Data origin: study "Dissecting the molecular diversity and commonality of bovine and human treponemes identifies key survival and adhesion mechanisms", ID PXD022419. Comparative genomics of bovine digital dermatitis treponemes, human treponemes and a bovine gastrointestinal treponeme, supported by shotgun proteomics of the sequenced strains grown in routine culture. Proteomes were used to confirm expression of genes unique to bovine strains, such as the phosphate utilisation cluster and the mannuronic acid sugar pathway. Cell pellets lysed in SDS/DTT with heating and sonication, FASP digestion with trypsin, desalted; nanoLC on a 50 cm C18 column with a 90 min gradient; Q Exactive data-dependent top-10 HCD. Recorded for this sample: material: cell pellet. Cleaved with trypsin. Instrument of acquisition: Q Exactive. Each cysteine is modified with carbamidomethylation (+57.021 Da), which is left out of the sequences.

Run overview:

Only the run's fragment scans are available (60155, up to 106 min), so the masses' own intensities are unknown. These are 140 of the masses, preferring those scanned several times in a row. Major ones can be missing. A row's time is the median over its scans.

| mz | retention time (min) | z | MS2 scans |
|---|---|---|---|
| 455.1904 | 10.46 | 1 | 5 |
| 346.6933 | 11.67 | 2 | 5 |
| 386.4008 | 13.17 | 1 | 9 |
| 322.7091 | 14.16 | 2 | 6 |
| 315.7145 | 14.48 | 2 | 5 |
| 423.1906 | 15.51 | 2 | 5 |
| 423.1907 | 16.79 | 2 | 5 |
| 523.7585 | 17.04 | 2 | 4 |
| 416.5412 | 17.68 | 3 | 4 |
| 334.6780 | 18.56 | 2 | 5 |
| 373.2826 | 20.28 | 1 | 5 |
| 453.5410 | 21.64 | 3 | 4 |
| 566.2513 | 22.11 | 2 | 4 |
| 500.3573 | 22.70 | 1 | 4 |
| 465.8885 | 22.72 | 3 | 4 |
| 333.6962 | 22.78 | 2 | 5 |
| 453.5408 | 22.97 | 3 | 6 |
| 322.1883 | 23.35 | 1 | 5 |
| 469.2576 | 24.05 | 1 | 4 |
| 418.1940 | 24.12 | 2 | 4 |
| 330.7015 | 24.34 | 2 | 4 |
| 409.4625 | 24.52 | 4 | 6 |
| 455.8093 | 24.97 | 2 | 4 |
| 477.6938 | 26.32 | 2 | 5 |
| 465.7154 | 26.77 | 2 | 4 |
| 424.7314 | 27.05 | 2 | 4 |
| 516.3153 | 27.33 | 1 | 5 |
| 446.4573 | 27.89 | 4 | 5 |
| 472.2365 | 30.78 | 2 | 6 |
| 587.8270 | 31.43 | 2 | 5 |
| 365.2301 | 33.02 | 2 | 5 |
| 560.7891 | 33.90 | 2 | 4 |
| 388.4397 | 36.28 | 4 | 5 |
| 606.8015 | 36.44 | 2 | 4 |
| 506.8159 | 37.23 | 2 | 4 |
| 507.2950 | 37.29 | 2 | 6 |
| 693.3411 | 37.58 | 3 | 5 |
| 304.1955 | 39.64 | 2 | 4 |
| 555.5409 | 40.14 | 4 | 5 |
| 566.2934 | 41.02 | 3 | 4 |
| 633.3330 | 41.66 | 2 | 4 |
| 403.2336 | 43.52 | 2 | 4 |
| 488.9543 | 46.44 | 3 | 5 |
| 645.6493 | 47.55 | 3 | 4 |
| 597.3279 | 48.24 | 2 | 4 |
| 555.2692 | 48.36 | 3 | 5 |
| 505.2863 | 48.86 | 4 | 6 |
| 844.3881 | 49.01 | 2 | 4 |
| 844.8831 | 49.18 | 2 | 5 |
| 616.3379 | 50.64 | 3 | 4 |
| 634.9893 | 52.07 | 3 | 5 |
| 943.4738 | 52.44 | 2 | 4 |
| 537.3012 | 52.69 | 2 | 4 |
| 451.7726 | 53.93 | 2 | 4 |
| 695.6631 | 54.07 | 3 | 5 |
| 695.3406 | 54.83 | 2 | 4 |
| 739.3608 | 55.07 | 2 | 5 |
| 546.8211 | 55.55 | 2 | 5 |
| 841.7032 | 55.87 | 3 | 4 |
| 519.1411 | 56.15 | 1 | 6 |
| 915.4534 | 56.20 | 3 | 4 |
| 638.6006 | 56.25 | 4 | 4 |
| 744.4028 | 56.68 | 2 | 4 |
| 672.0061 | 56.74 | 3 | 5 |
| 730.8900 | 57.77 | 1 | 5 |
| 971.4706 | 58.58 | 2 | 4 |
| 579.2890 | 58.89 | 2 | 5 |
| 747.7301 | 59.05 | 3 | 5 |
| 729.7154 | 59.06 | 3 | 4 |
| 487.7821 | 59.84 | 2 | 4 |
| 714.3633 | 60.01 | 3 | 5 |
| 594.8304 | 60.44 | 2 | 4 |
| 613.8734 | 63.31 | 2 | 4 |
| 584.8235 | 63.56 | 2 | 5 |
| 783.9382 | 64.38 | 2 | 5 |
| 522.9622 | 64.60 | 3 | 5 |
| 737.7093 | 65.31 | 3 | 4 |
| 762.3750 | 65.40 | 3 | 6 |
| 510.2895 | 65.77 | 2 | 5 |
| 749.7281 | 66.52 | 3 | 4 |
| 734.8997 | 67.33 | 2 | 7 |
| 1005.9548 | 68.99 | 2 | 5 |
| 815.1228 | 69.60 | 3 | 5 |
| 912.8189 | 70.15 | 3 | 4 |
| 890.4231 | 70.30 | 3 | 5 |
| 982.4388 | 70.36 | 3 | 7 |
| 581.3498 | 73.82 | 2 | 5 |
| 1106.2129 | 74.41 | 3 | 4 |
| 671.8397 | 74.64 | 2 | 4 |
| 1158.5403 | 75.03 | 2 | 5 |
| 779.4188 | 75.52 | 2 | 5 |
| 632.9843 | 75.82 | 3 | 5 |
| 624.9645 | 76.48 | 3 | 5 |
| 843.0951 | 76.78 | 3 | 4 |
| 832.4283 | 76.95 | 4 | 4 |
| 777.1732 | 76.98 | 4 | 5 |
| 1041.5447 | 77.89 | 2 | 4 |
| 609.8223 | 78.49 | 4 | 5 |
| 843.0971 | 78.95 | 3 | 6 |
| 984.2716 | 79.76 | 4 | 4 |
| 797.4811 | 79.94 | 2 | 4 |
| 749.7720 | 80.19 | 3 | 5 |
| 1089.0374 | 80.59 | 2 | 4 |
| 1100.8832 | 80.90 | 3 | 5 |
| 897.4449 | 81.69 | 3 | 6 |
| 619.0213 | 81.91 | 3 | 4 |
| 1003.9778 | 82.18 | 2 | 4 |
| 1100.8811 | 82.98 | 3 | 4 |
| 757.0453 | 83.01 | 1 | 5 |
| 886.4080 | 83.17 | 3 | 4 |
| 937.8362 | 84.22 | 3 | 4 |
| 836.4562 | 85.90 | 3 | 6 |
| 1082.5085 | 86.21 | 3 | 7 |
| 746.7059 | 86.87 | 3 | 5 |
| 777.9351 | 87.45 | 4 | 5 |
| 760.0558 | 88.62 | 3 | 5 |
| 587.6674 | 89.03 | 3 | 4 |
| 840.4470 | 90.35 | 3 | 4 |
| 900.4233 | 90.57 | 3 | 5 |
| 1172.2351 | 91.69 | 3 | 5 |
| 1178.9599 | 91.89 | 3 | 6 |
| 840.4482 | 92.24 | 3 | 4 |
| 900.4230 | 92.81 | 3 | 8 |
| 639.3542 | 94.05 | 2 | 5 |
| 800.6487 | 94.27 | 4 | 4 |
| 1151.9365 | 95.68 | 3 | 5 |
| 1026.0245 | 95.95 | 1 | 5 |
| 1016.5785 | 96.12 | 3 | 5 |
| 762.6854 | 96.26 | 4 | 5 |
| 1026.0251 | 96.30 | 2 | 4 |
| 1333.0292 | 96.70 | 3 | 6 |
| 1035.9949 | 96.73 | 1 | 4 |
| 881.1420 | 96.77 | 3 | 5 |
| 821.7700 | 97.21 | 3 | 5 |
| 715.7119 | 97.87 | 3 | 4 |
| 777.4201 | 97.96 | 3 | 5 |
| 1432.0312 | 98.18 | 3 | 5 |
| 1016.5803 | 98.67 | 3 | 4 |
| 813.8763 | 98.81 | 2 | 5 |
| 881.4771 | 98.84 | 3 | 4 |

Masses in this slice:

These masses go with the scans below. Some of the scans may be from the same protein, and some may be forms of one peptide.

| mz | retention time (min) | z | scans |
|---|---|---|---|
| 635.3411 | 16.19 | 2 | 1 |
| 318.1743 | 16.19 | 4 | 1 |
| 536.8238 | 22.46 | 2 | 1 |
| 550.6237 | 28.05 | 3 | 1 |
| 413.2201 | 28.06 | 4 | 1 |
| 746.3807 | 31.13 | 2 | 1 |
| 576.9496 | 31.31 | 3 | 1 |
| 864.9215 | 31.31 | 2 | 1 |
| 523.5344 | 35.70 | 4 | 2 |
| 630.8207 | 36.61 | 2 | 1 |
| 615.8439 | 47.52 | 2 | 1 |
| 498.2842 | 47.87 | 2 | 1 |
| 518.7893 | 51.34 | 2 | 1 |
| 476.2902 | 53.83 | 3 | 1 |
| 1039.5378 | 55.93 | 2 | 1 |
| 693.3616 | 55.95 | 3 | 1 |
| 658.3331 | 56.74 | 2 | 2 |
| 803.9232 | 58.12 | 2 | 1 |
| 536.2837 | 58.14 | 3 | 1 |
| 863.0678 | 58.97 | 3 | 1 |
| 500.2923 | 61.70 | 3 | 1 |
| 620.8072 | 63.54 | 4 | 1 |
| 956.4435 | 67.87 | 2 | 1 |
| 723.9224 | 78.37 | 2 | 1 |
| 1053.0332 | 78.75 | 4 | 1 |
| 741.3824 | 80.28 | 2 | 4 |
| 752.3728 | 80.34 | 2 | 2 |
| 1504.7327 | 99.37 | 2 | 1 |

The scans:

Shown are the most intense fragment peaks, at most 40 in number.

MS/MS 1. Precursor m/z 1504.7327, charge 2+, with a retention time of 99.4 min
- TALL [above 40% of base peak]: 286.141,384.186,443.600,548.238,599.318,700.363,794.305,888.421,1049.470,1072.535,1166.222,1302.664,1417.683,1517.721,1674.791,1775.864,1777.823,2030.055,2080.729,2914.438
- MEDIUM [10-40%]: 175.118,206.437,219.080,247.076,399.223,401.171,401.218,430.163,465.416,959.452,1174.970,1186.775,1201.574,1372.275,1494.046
Peak annotations:
ion	m/z
y1	175.118
y3	401.218
y5	599.318
y6	700.363
y8	888.421
y9	959.452
y10	1072.535
y12	1302.664
y13	1417.683
y16	1674.791
y17	1775.864
b2	247.076
b7	794.305
b10	1049.470
y3-NH3	384.186
a2	219.080
internal DGL	286.141
internal DGLL	399.223
Candidates:
  DMDFDGLLAALATGTVDMVLAGMTPTPER (99%)
Source protein: ABC transporter, substrate-binding protein, family 3 (FUT82_03680, A0A0B7GX12, Treponema phagedenis)

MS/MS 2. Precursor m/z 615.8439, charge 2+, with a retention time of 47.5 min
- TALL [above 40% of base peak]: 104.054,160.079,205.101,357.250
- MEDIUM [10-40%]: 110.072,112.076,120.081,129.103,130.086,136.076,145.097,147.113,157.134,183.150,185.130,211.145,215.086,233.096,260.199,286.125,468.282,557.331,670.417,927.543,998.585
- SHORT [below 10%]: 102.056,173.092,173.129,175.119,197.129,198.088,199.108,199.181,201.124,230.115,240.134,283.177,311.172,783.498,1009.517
Peak annotations:
ion	m/z
y1	147.113
y2	260.199
y3	357.250
y5	557.331
y6	670.417
y7	783.498
y9	927.543
y10	998.585
b2	233.096
y1-H2O	129.103
y1-NH3	130.086
y4-H2O	468.282
b2-H2O	215.086
b3-H2O	286.125
a2	205.101
internal TA-CO	145.097
internal IA-CO	157.134
internal TA	173.092
internal SI-CO	173.129
internal PL-CO	183.150
internal IA	185.130
internal SI	201.124
internal PL	211.145
internal TAG	230.115
Imm-E	102.056
Imm-M	104.054
Candidates:
  MTAGSIIAEPLK (99%)
Source protein: ATP-binding cassette domain-containing protein (oppF, A0A0B7GVC7, Treponema phagedenis)

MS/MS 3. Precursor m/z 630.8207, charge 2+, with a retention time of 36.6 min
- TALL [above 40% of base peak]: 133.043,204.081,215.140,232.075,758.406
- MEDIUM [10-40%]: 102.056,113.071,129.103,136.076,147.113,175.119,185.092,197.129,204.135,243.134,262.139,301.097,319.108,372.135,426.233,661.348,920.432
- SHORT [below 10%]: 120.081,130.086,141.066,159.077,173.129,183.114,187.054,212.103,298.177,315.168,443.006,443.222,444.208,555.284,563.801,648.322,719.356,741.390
Peak annotations:
ion	m/z
y1	147.113
y2	204.135
y6	661.348
y7	758.406
b2	232.075
b3	319.108
y1-H2O	129.103
y1-NH3	130.086
y3-H2O	315.168
y4-H2O	443.222
y4-NH3	444.208
b3-H2O	301.097
b4-H2O	372.135
a1	133.043
a2	204.081
internal AS-H2O	141.066
internal AS	159.077
internal PS	185.092
internal IPS	298.177
internal PSLQ	426.233
Imm-E	102.056
Candidates:
  CASAIPSLQEGK (99%)
Source protein: ATP-binding cassette domain-containing protein (oppF, A0A0B7GVC7, Treponema phagedenis)

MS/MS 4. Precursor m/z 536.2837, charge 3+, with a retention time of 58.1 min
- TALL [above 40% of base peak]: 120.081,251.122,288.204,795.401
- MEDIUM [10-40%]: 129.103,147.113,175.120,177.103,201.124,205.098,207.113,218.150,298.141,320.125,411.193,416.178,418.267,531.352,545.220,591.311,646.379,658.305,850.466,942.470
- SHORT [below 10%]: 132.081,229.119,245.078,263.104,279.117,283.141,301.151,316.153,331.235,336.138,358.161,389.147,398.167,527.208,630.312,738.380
Peak annotations:
ion	m/z
y1	147.113
y2	218.150
y3	331.235
y4	418.267
y5	531.352
y6	646.379
y8	850.466
b3	301.151
b4	416.178
b5	545.220
b6	658.305
y1-H2O	129.103
y2-NH3	201.124
b3-H2O	283.141
b4-H2O	398.167
b5-H2O	527.208
a6	630.312
internal GF-CO	177.103
internal GF	205.098
internal DI	229.119
internal DE	245.078
internal FD	263.104
internal DIS-H2O	298.141
internal DIS	316.153
internal GFD	320.125
internal DEI	358.161
Imm-F	120.081
Candidates:
  DGKDEIVGFDISIAK (99%)
Source protein: ABC transporter, substrate-binding protein, family 3 (FUT82_03680, A0A0B7GX12, Treponema phagedenis)
Likely co-fragmented peptide: MFGFSTDLR (2+, m/z 537.26): y1 175.120, b2 279.117, y2 288.204, b3 336.138, y5 591.311, y6 738.380, y7 795.401, y8 942.470

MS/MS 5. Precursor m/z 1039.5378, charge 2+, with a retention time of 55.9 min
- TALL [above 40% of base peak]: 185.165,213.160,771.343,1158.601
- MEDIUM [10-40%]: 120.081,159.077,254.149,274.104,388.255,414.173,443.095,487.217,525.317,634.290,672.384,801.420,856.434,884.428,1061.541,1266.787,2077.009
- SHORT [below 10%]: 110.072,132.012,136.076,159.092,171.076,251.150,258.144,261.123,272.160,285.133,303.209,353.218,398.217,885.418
Peak annotations:
ion	m/z
y3	388.255
y4	525.317
y5	672.384
y6	801.420
y8	1061.541
y9	1158.601
b2	213.160
y2-NH3	258.144
a2	185.165
internal GT	159.077
internal HL	251.150
internal LGT-H2O	254.149
internal YP	261.123
internal LGT	272.160
internal SAD	274.104
internal FH	285.133
internal FHL	398.217
internal PPYE	487.217
internal PPYEF	634.290
internal PPYEFH	771.343
Imm-H	110.072
Imm-F	120.081
Imm-Y	136.076
Candidates:
  IVLGTSADYPPYEFHLQK (90%)
Source protein: ABC transporter, substrate-binding protein, family 3 (FUT82_03680, A0A0B7GX12, Treponema phagedenis)

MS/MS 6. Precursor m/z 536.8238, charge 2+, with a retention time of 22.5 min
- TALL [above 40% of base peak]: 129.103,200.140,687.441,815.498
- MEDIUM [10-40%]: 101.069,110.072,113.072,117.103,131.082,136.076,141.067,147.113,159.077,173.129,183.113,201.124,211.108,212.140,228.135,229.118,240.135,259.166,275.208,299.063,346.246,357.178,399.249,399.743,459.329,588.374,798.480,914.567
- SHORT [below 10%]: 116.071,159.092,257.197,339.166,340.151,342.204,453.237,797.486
Peak annotations:
ion	m/z
y1	147.113
y2	275.208
y3	346.246
y4	459.329
y5	588.374
y6	687.441
y7	815.498
y8	914.567
b2	159.077
y1-H2O	129.103
y2-H2O	257.197
y7-H2O	797.486
y7-NH3	798.480
y7-H2O++	399.249
y7-NH3++	399.743
b2-H2O	141.067
b3-H2O	240.135
a2	131.082
internal TV-CO	173.129
internal TV-H2O	183.113
internal AK	200.140
internal TV	201.124
internal VE-H2O	211.108
internal VQ	228.135
internal VE	229.118
internal QVE-H2O	339.166
internal VEI	342.204
internal QVE	357.178
Candidates:
  GTVQVEIAKK (99%)
Source protein: ABC transporter, substrate-binding protein, family 3 (FUT82_03680, A0A0B7GX12, Treponema phagedenis)

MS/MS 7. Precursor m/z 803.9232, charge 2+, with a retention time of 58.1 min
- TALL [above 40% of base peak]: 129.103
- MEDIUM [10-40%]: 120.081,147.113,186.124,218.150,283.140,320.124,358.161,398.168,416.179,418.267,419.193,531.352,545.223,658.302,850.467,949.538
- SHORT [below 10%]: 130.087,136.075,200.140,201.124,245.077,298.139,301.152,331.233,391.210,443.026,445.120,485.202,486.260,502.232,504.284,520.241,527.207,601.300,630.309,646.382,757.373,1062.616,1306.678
The same neutral mass as scan 4, at another charge and at about the same time. Shared peaks include that scan's b6, y1, y2, y3, y4, y5, y6 and y8.
Peak annotations:
ion	m/z
y1	147.113
y2	218.150
y3	331.233
y4	418.267
y5	531.352
y6	646.382
y8	850.467
y9	949.538
y10	1062.616
y12	1306.678
b3	301.152
b4	416.179
b5	545.223
b6	658.302
b7	757.373
y1-H2O	129.103
y1-NH3	130.087
y2-H2O	200.140
y2-NH3	201.124
b3-H2O	283.140
b4-H2O	398.168
b5-H2O	527.207
a6	630.309
internal GK	186.124
internal DE	245.077
internal GFD	320.124
internal DEI	358.161
internal VGFD	419.193
internal KDEI	486.260
Imm-F	120.081
Candidates:
  DGKDEIVGFDISIAK (99%)
Source protein: ABC transporter, substrate-binding protein, family 3 (FUT82_03680, A0A0B7GX12, Treponema phagedenis)

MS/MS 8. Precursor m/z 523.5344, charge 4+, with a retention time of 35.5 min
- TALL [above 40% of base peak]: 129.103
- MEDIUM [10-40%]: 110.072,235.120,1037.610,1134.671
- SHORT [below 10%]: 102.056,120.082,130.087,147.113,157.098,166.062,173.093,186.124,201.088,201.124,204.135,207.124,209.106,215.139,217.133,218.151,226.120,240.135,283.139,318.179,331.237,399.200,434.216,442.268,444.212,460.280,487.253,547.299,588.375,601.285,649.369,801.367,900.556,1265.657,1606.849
Peak annotations:
ion	m/z
y1	147.113
y2	218.151
y3	331.237
y4	460.280
y5	588.375
y8	900.556
y9	1037.610
y10	1134.671
y14	1606.849
b2	157.098
y1-NH3	130.087
y2-NH3	201.124
y4-H2O	442.268
a2	129.103
internal AE-CO	173.093
internal AE	201.088
internal PH-CO	207.124
internal HA	209.106
internal PH	235.120
internal PHAQ	434.216
internal AEKD	444.212
internal PHAQI	547.299
Imm-E	102.056
Imm-H	110.072
Candidates:
  GVAEKDLEDPHAQIKELAK (99%)
Source protein: ABC transporter, substrate-binding protein, family 3 (FUT82_03680, A0A0B7GX12, Treponema phagedenis)

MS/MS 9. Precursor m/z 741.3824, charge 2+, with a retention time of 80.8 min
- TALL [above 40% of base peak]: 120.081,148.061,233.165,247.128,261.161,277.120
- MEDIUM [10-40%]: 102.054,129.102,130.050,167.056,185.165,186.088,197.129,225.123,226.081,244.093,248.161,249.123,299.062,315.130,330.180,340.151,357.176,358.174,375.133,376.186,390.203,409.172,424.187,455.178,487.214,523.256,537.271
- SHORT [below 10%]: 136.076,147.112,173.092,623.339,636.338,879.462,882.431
Peak annotations:
ion	m/z
y1	148.061
y2	247.128
b2	261.161
b3	390.203
b4	537.271
b5	636.338
b8	879.462
y1-H2O	130.050
a2	233.165
internal TA	173.092
internal AN	186.088
internal NE-H2O	226.081
internal NE	244.093
internal FE-CO	249.123
internal FE	277.120
internal ANE	315.130
internal NEL	357.176
internal TAAN	358.174
internal EFV	376.186
internal FEF	424.187
internal FEFV	523.256
Imm-E	102.054
Imm-F	120.081
Candidates:
  IFEFVTAANELVE (99%)
Source protein: ABC transporter, substrate-binding protein, family 3 (FUT82_03680, A0A0B7GX12, Treponema phagedenis)

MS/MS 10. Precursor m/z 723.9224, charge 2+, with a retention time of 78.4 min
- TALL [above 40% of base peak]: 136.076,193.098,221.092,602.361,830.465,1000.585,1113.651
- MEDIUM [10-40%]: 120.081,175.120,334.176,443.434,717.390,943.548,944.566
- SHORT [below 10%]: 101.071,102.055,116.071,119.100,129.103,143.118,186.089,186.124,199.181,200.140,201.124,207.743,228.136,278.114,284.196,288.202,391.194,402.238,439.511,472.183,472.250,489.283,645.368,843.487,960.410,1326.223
Peak annotations:
ion	m/z
y1	175.120
y2	288.202
y4	489.283
y5	602.361
y6	717.390
y7	830.465
y8	943.548
y9	1000.585
y10	1113.651
b2	221.092
b3	334.176
y4-NH3	472.250
a2	193.098
internal LN-CO	200.140
internal SL	201.124
internal LN	228.136
internal LLG	284.196
Imm-Y	136.076
Candidates:
  GYLLGILDLNSLR (99%)
Source protein: Uncharacterized protein (FUT82_04325, A0AAE6M684, Treponema phagedenis)

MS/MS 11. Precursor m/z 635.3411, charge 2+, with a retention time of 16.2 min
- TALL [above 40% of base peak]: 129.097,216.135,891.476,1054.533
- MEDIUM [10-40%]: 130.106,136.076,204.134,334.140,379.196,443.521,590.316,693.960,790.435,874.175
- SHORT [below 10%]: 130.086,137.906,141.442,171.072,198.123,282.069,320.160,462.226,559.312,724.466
Peak annotations:
ion	m/z
y2	204.134
y4	462.226
y5	590.316
y7	790.435
y8	891.476
y9	1054.533
b2	216.135
b3	379.196
y1-NH3	130.086
b2-H2O	198.123
Imm-Y	136.076
Candidates:
  SKYTSIKEEGK (99%)
Source protein: ABC transporter, substrate-binding protein, family 3 (FUT82_03680, A0A0B7GX12, Treponema phagedenis)

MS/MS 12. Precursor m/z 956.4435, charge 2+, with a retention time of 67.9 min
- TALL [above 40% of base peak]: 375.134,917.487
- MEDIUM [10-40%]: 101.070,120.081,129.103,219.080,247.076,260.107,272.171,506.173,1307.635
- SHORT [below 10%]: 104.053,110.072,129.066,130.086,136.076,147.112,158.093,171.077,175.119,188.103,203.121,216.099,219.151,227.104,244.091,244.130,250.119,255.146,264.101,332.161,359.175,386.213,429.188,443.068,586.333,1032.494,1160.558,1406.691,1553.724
Peak annotations:
ion	m/z
y1	175.119
y2	272.171
y3	386.213
y5	586.333
y8	917.487
y9	1032.494
y10	1160.558
y11	1307.635
y12	1406.691
b2	247.076
b3	375.134
b4	506.173
y1-NH3	158.093
y2-NH3	255.146
a2	219.080
internal QD-CO	216.099
internal QD	244.091
internal MQ	260.107
internal PYA	332.161
internal QMV	359.175
Imm-Q	101.070
Imm-M	104.053
Imm-F	120.081
Imm-Y	136.076
Candidates:
  DMQMVFQDPYASLNPR (99%)
Source protein: ATP-binding cassette domain-containing protein (oppF, A0A0B7GVC7, Treponema phagedenis)

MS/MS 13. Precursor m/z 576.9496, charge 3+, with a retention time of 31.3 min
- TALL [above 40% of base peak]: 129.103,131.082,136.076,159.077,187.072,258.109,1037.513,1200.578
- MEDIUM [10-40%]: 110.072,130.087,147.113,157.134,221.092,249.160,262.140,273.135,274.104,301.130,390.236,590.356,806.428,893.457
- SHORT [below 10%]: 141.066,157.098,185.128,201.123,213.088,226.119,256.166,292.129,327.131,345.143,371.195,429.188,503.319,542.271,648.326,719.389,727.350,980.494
Peak annotations:
ion	m/z
y1	147.113
y2	262.140
y3	390.236
y4	503.319
y5	590.356
y6	719.389
y7	806.428
y8	893.457
y9	980.494
y10	1037.513
y11	1200.578
b2	159.077
b3	274.104
b4	345.143
y1-H2O	129.103
y1-NH3	130.087
y12-H2O++	648.326
b2-H2O	141.066
b4-H2O	327.131
a2	131.082
internal AL-CO	157.134
internal AL	185.128
internal AD	187.072
internal SL	201.123
internal YG	221.092
internal AAL	256.166
internal ADA	258.109
internal DAAL	371.195
Imm-Y	136.076
Candidates:
  SADAALYGSSSESLKDK (99%)
Source protein: ABC transporter, substrate-binding protein, family 3 (FUT82_03680, A0A0B7GX12, Treponema phagedenis)

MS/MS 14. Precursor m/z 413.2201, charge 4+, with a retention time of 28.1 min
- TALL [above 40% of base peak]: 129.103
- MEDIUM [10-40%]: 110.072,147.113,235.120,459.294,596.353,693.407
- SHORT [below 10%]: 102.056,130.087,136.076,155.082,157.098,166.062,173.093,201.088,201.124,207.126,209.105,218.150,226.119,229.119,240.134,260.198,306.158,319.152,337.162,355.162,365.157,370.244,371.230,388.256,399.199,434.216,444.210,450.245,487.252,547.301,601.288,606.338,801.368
Compared with scan 8, this peptide measures about 441.26 Da lighter. The peaks in common include scan 8's b2 and y1. Shifted by that mass: that scan's y8 to 459.294 (y4 here), y9 to 596.353 (y5 here), y10 to 693.407 (y6 here).
Peak annotations:
ion	m/z
y1	147.113
y2	260.198
y3	388.256
y4	459.294
y5	596.353
y6	693.407
b2	157.098
y1-NH3	130.087
y3-H2O	370.244
y3-NH3	371.230
a2	129.103
internal AE-CO	173.093
internal AE	201.088
internal DL-CO	201.124
internal PH-CO	207.126
internal HA	209.105
internal DL	229.119
internal PH	235.120
internal PHA	306.158
internal HAQ	337.162
internal PHAQ	434.216
internal AEKD	444.210
internal HAQI	450.245
internal PHAQI	547.301
Imm-E	102.056
Imm-H	110.072
Candidates:
  GVAEKDLEDPHAQIK (99%)
Source protein: ABC transporter, substrate-binding protein, family 3 (FUT82_03680, A0A0B7GX12, Treponema phagedenis)

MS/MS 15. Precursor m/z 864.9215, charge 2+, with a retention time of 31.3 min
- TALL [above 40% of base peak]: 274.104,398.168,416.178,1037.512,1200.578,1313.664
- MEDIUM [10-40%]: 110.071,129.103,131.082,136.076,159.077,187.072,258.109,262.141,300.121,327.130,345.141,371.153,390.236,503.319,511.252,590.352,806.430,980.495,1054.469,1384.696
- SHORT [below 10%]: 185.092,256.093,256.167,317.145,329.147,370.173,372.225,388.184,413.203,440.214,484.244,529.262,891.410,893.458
The same neutral mass as scan 13, at another charge and at about the same time. Recurring here: that scan's y3, y4, y5, y7, y8, y9, y10 and y11.
Peak annotations:
ion	m/z
y2	262.141
y3	390.236
y4	503.319
y5	590.352
y7	806.430
y8	893.458
y9	980.495
y10	1037.512
y11	1200.578
y12	1313.664
y13	1384.696
b2	159.077
b3	274.104
b4	345.141
b5	416.178
b6	529.262
y1-H2O	129.103
y3-H2O	372.225
b3-H2O	256.093
b4-H2O	327.130
b5-H2O	398.168
b6-H2O	511.252
a2	131.082
a4	317.145
a5	388.184
internal AD	187.072
internal AAL	256.167
internal ADA	258.109
internal ADAA	329.147
Imm-Y	136.076
Candidates:
  SADAALYGSSSESLKDK (99%)
Source protein: ABC transporter, substrate-binding protein, family 3 (FUT82_03680, A0A0B7GX12, Treponema phagedenis)

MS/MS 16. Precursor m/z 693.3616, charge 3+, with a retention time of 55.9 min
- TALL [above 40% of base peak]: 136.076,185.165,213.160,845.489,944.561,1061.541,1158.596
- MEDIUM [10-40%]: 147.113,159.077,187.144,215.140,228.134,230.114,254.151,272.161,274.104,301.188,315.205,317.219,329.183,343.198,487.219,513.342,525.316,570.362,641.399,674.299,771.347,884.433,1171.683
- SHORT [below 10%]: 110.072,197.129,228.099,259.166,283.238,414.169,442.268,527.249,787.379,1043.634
The same neutral mass as scan 5, at another charge and at about the same time. Recurring here: that scan's b2, y4, y8 and y9.
Peak annotations:
ion	m/z
y1	147.113
y4	525.316
y8	1061.541
y9	1158.596
b2	213.160
a2	185.165
internal SAD	274.104
internal PPYE	487.219
internal PYEFH	674.299
internal PPYEFH	771.347
internal PYEFHL	787.379
Imm-H	110.072
Imm-Y	136.076
Candidates:
  IVLGTSADYPPYEFHLQK (90%)
Source protein: ABC transporter, substrate-binding protein, family 3 (FUT82_03680, A0A0B7GX12, Treponema phagedenis)
Likely co-fragmented peptide: ITGAVVGFAGPVGLK (2+, m/z 693.41): b2 215.140, b3 272.161, y3 317.219, b4 343.198, b5 442.268, y5 513.342, y6 570.362, y7 641.399, y9 845.489, y10 944.561, y13 1171.683

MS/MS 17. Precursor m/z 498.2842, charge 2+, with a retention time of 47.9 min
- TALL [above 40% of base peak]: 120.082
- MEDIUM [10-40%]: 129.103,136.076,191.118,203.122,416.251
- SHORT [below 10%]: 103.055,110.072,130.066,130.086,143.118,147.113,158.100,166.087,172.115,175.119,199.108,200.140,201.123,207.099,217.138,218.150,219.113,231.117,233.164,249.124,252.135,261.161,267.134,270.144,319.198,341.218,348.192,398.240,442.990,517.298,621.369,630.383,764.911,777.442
Peak annotations:
ion	m/z
y1	147.113
y2	218.150
y3	319.198
y4	416.251
y5	517.298
y6	630.383
b2	219.113
y1-H2O	129.103
y1-NH3	130.086
y2-H2O	200.140
y2-NH3	201.123
y4-H2O	398.240
a2	191.118
internal TP	199.108
internal FI-CO	233.164
internal PTA-H2O	252.135
internal FI	261.161
internal PTA	270.144
Imm-F	120.082
Candidates:
  AFFITPTAK (99%)
Source protein: Uncharacterized protein (FUT82_04325, A0AAE6M684, Treponema phagedenis)

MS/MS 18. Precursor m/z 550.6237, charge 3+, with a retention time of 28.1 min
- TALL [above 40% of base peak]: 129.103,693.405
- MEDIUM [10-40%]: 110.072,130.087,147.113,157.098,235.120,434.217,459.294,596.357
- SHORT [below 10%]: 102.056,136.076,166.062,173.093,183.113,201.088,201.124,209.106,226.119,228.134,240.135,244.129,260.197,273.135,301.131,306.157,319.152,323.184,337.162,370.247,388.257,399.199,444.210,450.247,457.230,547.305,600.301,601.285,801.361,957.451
The same neutral mass as scan 14, at another charge and at about the same time. Recurring here: scan 14's b2, y1, y2, y3, y4, y5 and y6.
Peak annotations:
ion	m/z
y1	147.113
y2	260.197
y3	388.257
y4	459.294
y5	596.357
y6	693.405
b2	157.098
b3	228.134
b6	600.301
b9	957.451
y1-NH3	130.087
y3-H2O	370.247
a2	129.103
internal AE-CO	173.093
internal AE	201.088
internal HA	209.106
internal PH	235.120
internal KD	244.129
internal PHA	306.157
internal HAQ	337.162
internal PHAQ	434.217
internal AEKD	444.210
internal HAQI	450.247
Imm-E	102.056
Imm-H	110.072
Candidates:
  GVAEKDLEDPHAQIK (99%)
Source protein: ABC transporter, substrate-binding protein, family 3 (FUT82_03680, A0A0B7GX12, Treponema phagedenis)

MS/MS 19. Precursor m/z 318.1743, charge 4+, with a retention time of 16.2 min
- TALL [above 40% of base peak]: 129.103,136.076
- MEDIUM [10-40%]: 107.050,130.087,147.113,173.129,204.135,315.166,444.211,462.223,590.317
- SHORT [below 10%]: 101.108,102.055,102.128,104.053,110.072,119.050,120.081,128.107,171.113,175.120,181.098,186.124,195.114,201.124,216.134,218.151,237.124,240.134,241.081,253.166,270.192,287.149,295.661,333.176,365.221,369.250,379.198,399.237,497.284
The same neutral mass as scan 11, in a different charge state and at about the same time. The peaks in common include scan 11's b2, b3, y2, y4 and y5.
Peak annotations:
ion	m/z
y1	147.113
y2	204.135
y3	333.176
y4	462.223
y5	590.317
y5++	295.661
b2	216.134
b3	379.198
y1-H2O	129.103
y1-NH3	130.087
y2-H2O	186.124
y3-H2O	315.166
y4-H2O	444.211
y5-NH3++	287.149
b3-H2O++	181.098
internal SI-CO	173.129
internal SI	201.124
Imm-K	101.108
Imm-E	102.055
Imm-Y	136.076
Candidates:
  SKYTSIKEEGK (99%)
Source protein: ABC transporter, substrate-binding protein, family 3 (FUT82_03680, A0A0B7GX12, Treponema phagedenis)

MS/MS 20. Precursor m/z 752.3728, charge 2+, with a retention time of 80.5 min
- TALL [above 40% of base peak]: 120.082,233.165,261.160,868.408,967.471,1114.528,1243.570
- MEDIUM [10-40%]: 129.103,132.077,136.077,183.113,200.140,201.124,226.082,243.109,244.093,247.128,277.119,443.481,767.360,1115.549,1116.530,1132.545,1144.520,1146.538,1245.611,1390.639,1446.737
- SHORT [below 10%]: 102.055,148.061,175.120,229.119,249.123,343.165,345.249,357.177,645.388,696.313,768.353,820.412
Compared with scan 9, this peptide measures about 21.98 Da heavier. The peaks in common include that scan's b2, y1 and y2.
Peak annotations:
ion	m/z
y1	148.061
y2	247.128
y6	696.313
y7	767.360
y8	868.408
y9	967.471
y10	1114.528
y11	1243.570
y12	1390.639
b2	261.160
b10	1144.520
y2-H2O	229.119
a2	233.165
a10	1116.530
internal VT-H2O	183.113
internal VT	201.124
internal FE-CO	249.123
internal FE	277.119
Imm-E	102.055
Imm-F	120.082
Candidates:
  IFEFVTAANELVE and a sodium ion in place of a proton (+21.982 Da), position not fixed by the fragments (90%)
Source protein: ABC transporter, substrate-binding protein, family 3 (FUT82_03680, A0A0B7GX12, Treponema phagedenis)

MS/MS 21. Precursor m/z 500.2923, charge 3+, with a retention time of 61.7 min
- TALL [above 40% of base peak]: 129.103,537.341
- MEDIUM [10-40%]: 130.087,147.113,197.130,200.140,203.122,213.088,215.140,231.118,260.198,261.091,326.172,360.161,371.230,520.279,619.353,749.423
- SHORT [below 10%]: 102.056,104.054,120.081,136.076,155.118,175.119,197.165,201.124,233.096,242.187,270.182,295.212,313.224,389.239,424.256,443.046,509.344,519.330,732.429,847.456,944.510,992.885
Peak annotations:
ion	m/z
y1	147.113
y2	260.198
y3	389.239
y4	520.279
y5	619.353
y6	732.429
y7	847.456
y8	944.510
y1-H2O	129.103
y1-NH3	130.087
y2-H2O	242.187
y3-H2O	371.230
b4-H2O	424.256
b5-H2O	537.341
b7-H2O	749.423
a1	102.056
a2	215.140
internal AK	200.140
internal VM-CO	203.122
internal PD	213.088
internal VM	231.118
internal ME-CO	233.096
internal ME	261.091
internal LAK	313.224
internal IPD	326.172
internal VME	360.161
Imm-M	104.054
Candidates:
  ELAKIPDIVMELK (99%)
Source protein: ABC transporter, substrate-binding protein, family 3 (FUT82_03680, A0A0B7GX12, Treponema phagedenis)

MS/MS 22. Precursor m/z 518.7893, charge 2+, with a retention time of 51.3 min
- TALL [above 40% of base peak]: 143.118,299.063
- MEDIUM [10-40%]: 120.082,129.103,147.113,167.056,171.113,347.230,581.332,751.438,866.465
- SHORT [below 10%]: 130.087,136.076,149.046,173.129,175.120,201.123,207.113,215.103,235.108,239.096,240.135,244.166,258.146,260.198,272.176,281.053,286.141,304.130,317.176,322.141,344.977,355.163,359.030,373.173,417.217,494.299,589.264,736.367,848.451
Peak annotations:
ion	m/z
y1	147.113
y2	260.198
y3	347.230
y4	494.299
y5	581.332
y7	751.438
y8	866.465
b2	171.113
b3	286.141
y1-H2O	129.103
y1-NH3	130.087
y8-H2O	848.451
a2	143.118
a3	258.146
internal IS-CO	173.129
internal IS	201.123
internal SF-CO	207.113
internal VD	215.103
internal SF	235.108
internal SFS-H2O	304.130
internal SFS	322.141
internal DGIS	373.173
Imm-F	120.082
Candidates:
  AVDGISFSIK (99%)
Source protein: ATP-binding cassette domain-containing protein (oppF, A0A0B7GVC7, Treponema phagedenis)

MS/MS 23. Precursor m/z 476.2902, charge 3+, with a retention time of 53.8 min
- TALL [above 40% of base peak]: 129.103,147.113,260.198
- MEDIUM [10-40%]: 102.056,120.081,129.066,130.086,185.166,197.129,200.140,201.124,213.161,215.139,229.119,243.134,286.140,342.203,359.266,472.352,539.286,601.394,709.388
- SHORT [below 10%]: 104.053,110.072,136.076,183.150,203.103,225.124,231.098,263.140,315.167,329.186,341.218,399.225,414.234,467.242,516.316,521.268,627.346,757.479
Peak annotations:
ion	m/z
y1	147.113
y2	260.198
y3	359.266
y4	472.352
y5	601.394
y7	757.479
b2	243.134
y1-H2O	129.103
y1-NH3	130.086
b2-H2O	225.124
b5-H2O	539.286
b7-H2O	709.388
a1	102.056
a2	215.139
internal LV-CO	185.166
internal AK	200.140
internal DL-CO	201.124
internal LV	213.161
internal DL	229.119
internal DLG	286.140
internal AKD	315.167
internal VEL	342.203
internal LGVE	399.225
internal KDLG	414.234
Candidates:
  EIAKDLGVELVIK (99%)
Source protein: ABC transporter, substrate-binding protein, family 3 (FUT82_03680, A0A0B7GX12, Treponema phagedenis)

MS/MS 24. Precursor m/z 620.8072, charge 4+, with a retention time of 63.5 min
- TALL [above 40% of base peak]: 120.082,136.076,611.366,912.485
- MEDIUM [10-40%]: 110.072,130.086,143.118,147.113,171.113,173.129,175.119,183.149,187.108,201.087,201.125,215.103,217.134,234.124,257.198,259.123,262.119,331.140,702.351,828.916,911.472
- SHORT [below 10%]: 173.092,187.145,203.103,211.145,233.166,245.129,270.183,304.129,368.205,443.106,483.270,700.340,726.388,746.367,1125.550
Peak annotations:
ion	m/z
y1	147.113
y5	611.366
y6	726.388
b2	262.119
y1-NH3	130.086
b3-H2O	331.140
a2	234.124
internal AE-CO	173.092
internal SI-CO	173.129
internal AE	201.087
internal SI	201.125
internal PF-CO	217.134
internal PF	245.129
internal PNR	368.205
Imm-H	110.072
Imm-F	120.082
Imm-Y	136.076
Candidates:
  NFSIAEYPFSSIFNHDPNRPK (90%)
Source protein: SsrA-binding protein (smpB, A0A0B7GTP1, Treponema phagedenis)

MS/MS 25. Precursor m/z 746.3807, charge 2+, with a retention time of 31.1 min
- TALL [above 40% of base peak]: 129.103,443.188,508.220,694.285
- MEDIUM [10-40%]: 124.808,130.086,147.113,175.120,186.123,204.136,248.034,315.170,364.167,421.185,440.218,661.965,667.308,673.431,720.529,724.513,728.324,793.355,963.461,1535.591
Peak annotations:
ion	m/z
y1	147.113
y2	204.136
y3	364.167
y4	421.185
y5	508.220
y7	694.285
y8	793.355
y10	963.461
b2	186.123
b3	315.170
y1-H2O	129.103
y1-NH3	130.086
Candidates:
  KGETLGLVGESGCGK (98%)
Source protein: ATP-binding cassette domain-containing protein (oppF, A0A0B7GVC7, Treponema phagedenis)

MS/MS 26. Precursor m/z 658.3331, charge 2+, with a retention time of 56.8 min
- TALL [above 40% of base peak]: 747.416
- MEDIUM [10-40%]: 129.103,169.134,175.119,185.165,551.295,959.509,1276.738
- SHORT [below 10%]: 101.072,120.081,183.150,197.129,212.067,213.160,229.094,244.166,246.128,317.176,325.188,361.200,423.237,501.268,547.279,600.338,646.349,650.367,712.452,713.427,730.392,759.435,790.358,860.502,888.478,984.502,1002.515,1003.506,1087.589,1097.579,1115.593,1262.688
Peak annotations:
ion	m/z
y1	175.119
y2	361.200
y3	547.279
y4	646.349
y5	759.435
y6	888.478
y7	959.509
b2	229.094
b2-NH3	212.067
Imm-Q	101.072
Candidates:
  NNQAEIVWWR (99%)
Source protein: Uncharacterized protein (FUT82_04325, A0AAE6M684, Treponema phagedenis)
Likely co-fragmented peptide: IVSGDKISDSIIPVQFTR (3+, m/z 659.04): b2 213.160, y3 423.237, y4 551.295, b6 600.338, y5 650.367, b7 713.427, y6 747.416, y7 860.502, b10 1002.515, b11 1115.593, y11 1262.688

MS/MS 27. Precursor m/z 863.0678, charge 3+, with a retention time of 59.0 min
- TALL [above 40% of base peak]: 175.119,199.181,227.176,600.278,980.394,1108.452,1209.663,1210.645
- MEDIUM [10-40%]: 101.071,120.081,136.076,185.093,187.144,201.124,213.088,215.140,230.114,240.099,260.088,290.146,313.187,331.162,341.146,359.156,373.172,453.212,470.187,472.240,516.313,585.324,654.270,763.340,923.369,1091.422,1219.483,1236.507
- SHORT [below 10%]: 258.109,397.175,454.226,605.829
Peak annotations:
ion	m/z
y1	175.119
y2	290.146
y3	453.212
y4	600.278
y5	763.340
y6	923.369
y7	980.394
y8	1108.452
y9	1236.507
b2	227.176
y5-H2O++	373.172
y8-NH3	1091.422
y9-NH3	1219.483
a2	199.181
internal PS	185.093
internal LS	201.124
internal PD	213.088
internal QE-CO	230.114
internal QE-H2O	240.099
internal QE	258.109
internal SGD	260.088
internal PDQ	341.146
internal SGDV	359.156
internal PSPD	397.175
internal PDQE	470.187
internal PSPDQE	654.270
Imm-Q	101.071
Imm-F	120.081
Imm-Y	136.076
Candidates:
  IILSGDVPSPDQEQQGCYFYDR (90%)
Source protein: ATP-binding cassette domain-containing protein (oppF, A0A0B7GVC7, Treponema phagedenis)

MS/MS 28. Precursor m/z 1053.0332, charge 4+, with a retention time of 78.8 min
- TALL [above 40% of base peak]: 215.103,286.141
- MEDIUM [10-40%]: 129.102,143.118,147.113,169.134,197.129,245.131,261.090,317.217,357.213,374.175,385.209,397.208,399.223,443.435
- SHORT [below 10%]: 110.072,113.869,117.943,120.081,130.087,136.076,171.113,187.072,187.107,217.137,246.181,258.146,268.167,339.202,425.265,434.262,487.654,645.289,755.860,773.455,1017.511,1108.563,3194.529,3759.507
Peak annotations:
ion	m/z
y1	147.113
y2	246.181
y3	317.217
y9	773.455
y11	1017.511
b2	215.103
b3	286.141
b4	385.209
y1-H2O	129.102
y1-NH3	130.087
a2	187.107
a3	258.146
a4	357.213
internal AV-CO	143.118
internal PV-CO	169.134
internal AV	171.113
internal DA	187.072
internal PV	197.129
internal IM-CO	217.137
internal IM	245.131
internal ME	261.090
internal PVA	268.167
internal IME	374.175
internal PVAE	397.208
internal DAVI	399.223
Imm-H	110.072
Imm-F	120.081
Imm-Y	136.076
Candidates:
  VDAVIMELPVAESYQQAHSDLTLAAYTFKDEAGGSAIAVK (60%)
  something else (40%)
Source protein: ABC transporter, substrate-binding protein, family 3 (FUT82_03680, A0A0B7GX12, Treponema phagedenis), if the peptide is right

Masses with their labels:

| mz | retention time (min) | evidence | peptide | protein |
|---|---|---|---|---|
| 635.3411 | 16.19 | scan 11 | SKYTSIKEEGK | ABC transporter, substrate-binding protein, family 3 (A0A0B7GX12) |
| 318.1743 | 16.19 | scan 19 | SKYTSIKEEGK | ABC transporter, substrate-binding protein, family 3 (A0A0B7GX12) |
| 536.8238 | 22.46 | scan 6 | GTVQVEIAKK | ABC transporter, substrate-binding protein, family 3 (A0A0B7GX12) |
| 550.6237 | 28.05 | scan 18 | GVAEKDLEDPHAQIK | ABC transporter, substrate-binding protein, family 3 (A0A0B7GX12) |
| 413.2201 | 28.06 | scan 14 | GVAEKDLEDPHAQIK | ABC transporter, substrate-binding protein, family 3 (A0A0B7GX12) |
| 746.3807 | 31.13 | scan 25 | KGETLGLVGESGCGK | oppF |
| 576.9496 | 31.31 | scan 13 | SADAALYGSSSESLKDK | ABC transporter, substrate-binding protein, family 3 (A0A0B7GX12) |
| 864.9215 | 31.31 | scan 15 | SADAALYGSSSESLKDK | ABC transporter, substrate-binding protein, family 3 (A0A0B7GX12) |
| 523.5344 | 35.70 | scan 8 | GVAEKDLEDPHAQIKELAK | ABC transporter, substrate-binding protein, family 3 (A0A0B7GX12) |
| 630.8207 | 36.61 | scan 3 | CASAIPSLQEGK | oppF |
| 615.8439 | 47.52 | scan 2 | MTAGSIIAEPLK | oppF |
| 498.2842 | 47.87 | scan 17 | AFFITPTAK | Uncharacterized protein (A0AAE6M684) |
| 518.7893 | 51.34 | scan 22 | AVDGISFSIK | oppF |
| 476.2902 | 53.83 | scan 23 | EIAKDLGVELVIK | ABC transporter, substrate-binding protein, family 3 (A0A0B7GX12) |
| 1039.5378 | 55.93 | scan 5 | IVLGTSADYPPYEFHLQK | ABC transporter, substrate-binding protein, family 3 (A0A0B7GX12) |
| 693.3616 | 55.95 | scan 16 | IVLGTSADYPPYEFHLQK | ABC transporter, substrate-binding protein, family 3 (A0A0B7GX12) |
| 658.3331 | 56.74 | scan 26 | NNQAEIVWWR | Uncharacterized protein (A0AAE6M684) |
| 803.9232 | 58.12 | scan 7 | DGKDEIVGFDISIAK | ABC transporter, substrate-binding protein, family 3 (A0A0B7GX12) |
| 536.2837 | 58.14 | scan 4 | DGKDEIVGFDISIAK | ABC transporter, substrate-binding protein, family 3 (A0A0B7GX12) |
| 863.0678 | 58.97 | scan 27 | IILSGDVPSPDQEQQGCYFYDR | oppF |
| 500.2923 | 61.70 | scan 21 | ELAKIPDIVMELK | ABC transporter, substrate-binding protein, family 3 (A0A0B7GX12) |
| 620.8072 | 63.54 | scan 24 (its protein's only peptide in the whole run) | NFSIAEYPFSSIFNHDPNRPK | smpB (rests on one peptide) |
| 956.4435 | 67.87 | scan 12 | DMQMVFQDPYASLNPR | oppF |
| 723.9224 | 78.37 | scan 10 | GYLLGILDLNSLR | Uncharacterized protein (A0AAE6M684) |
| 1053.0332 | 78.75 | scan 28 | VDAVIMELPVAESYQQAHSDLTLAAYTFKDEAGGSAIAVK (uncertain) | ABC transporter, substrate-binding protein, family 3 (A0A0B7GX12), if the peptide is right |
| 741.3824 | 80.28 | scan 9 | IFEFVTAANELVE | ABC transporter, substrate-binding protein, family 3 (A0A0B7GX12) |
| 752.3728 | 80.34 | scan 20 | IFEFVTAANELVE with a sodium ion in place of a proton (+21.982 Da); the site is not settled | ABC transporter, substrate-binding protein, family 3 (A0A0B7GX12) |
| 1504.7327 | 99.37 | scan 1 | DMDFDGLLAALATGTVDMVLAGMTPTPER | ABC transporter, substrate-binding protein, family 3 (A0A0B7GX12) |

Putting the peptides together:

- Scans 1, 4, 5, 6, 7, 8, 9, 11, 13, 14, 15, 16, 18, 19, 20, 21 and 23: 11 peptides of ABC transporter, substrate-binding protein, family 3 (FUT82_03680, A0A0B7GX12, Treponema phagedenis). These scans cover residues 27-112, 133-149, 156-165, 169-196 and 262-274 of its 274 residues. Scan 28 may belong here too.
- Scans 2, 3, 12, 22, 25 and 27: 6 peptides of ATP-binding cassette domain-containing protein (oppF, A0A0B7GVC7, Treponema phagedenis). These scans cover residues 43-67, 106-133, 290-311 and 319-330 of its 341 residues.
- Scans 10, 17 and 26: 3 peptides of Uncharacterized protein (FUT82_04325, A0AAE6M684, Treponema phagedenis). These scans cover residues 336-357 and 390-399 of its 409 residues.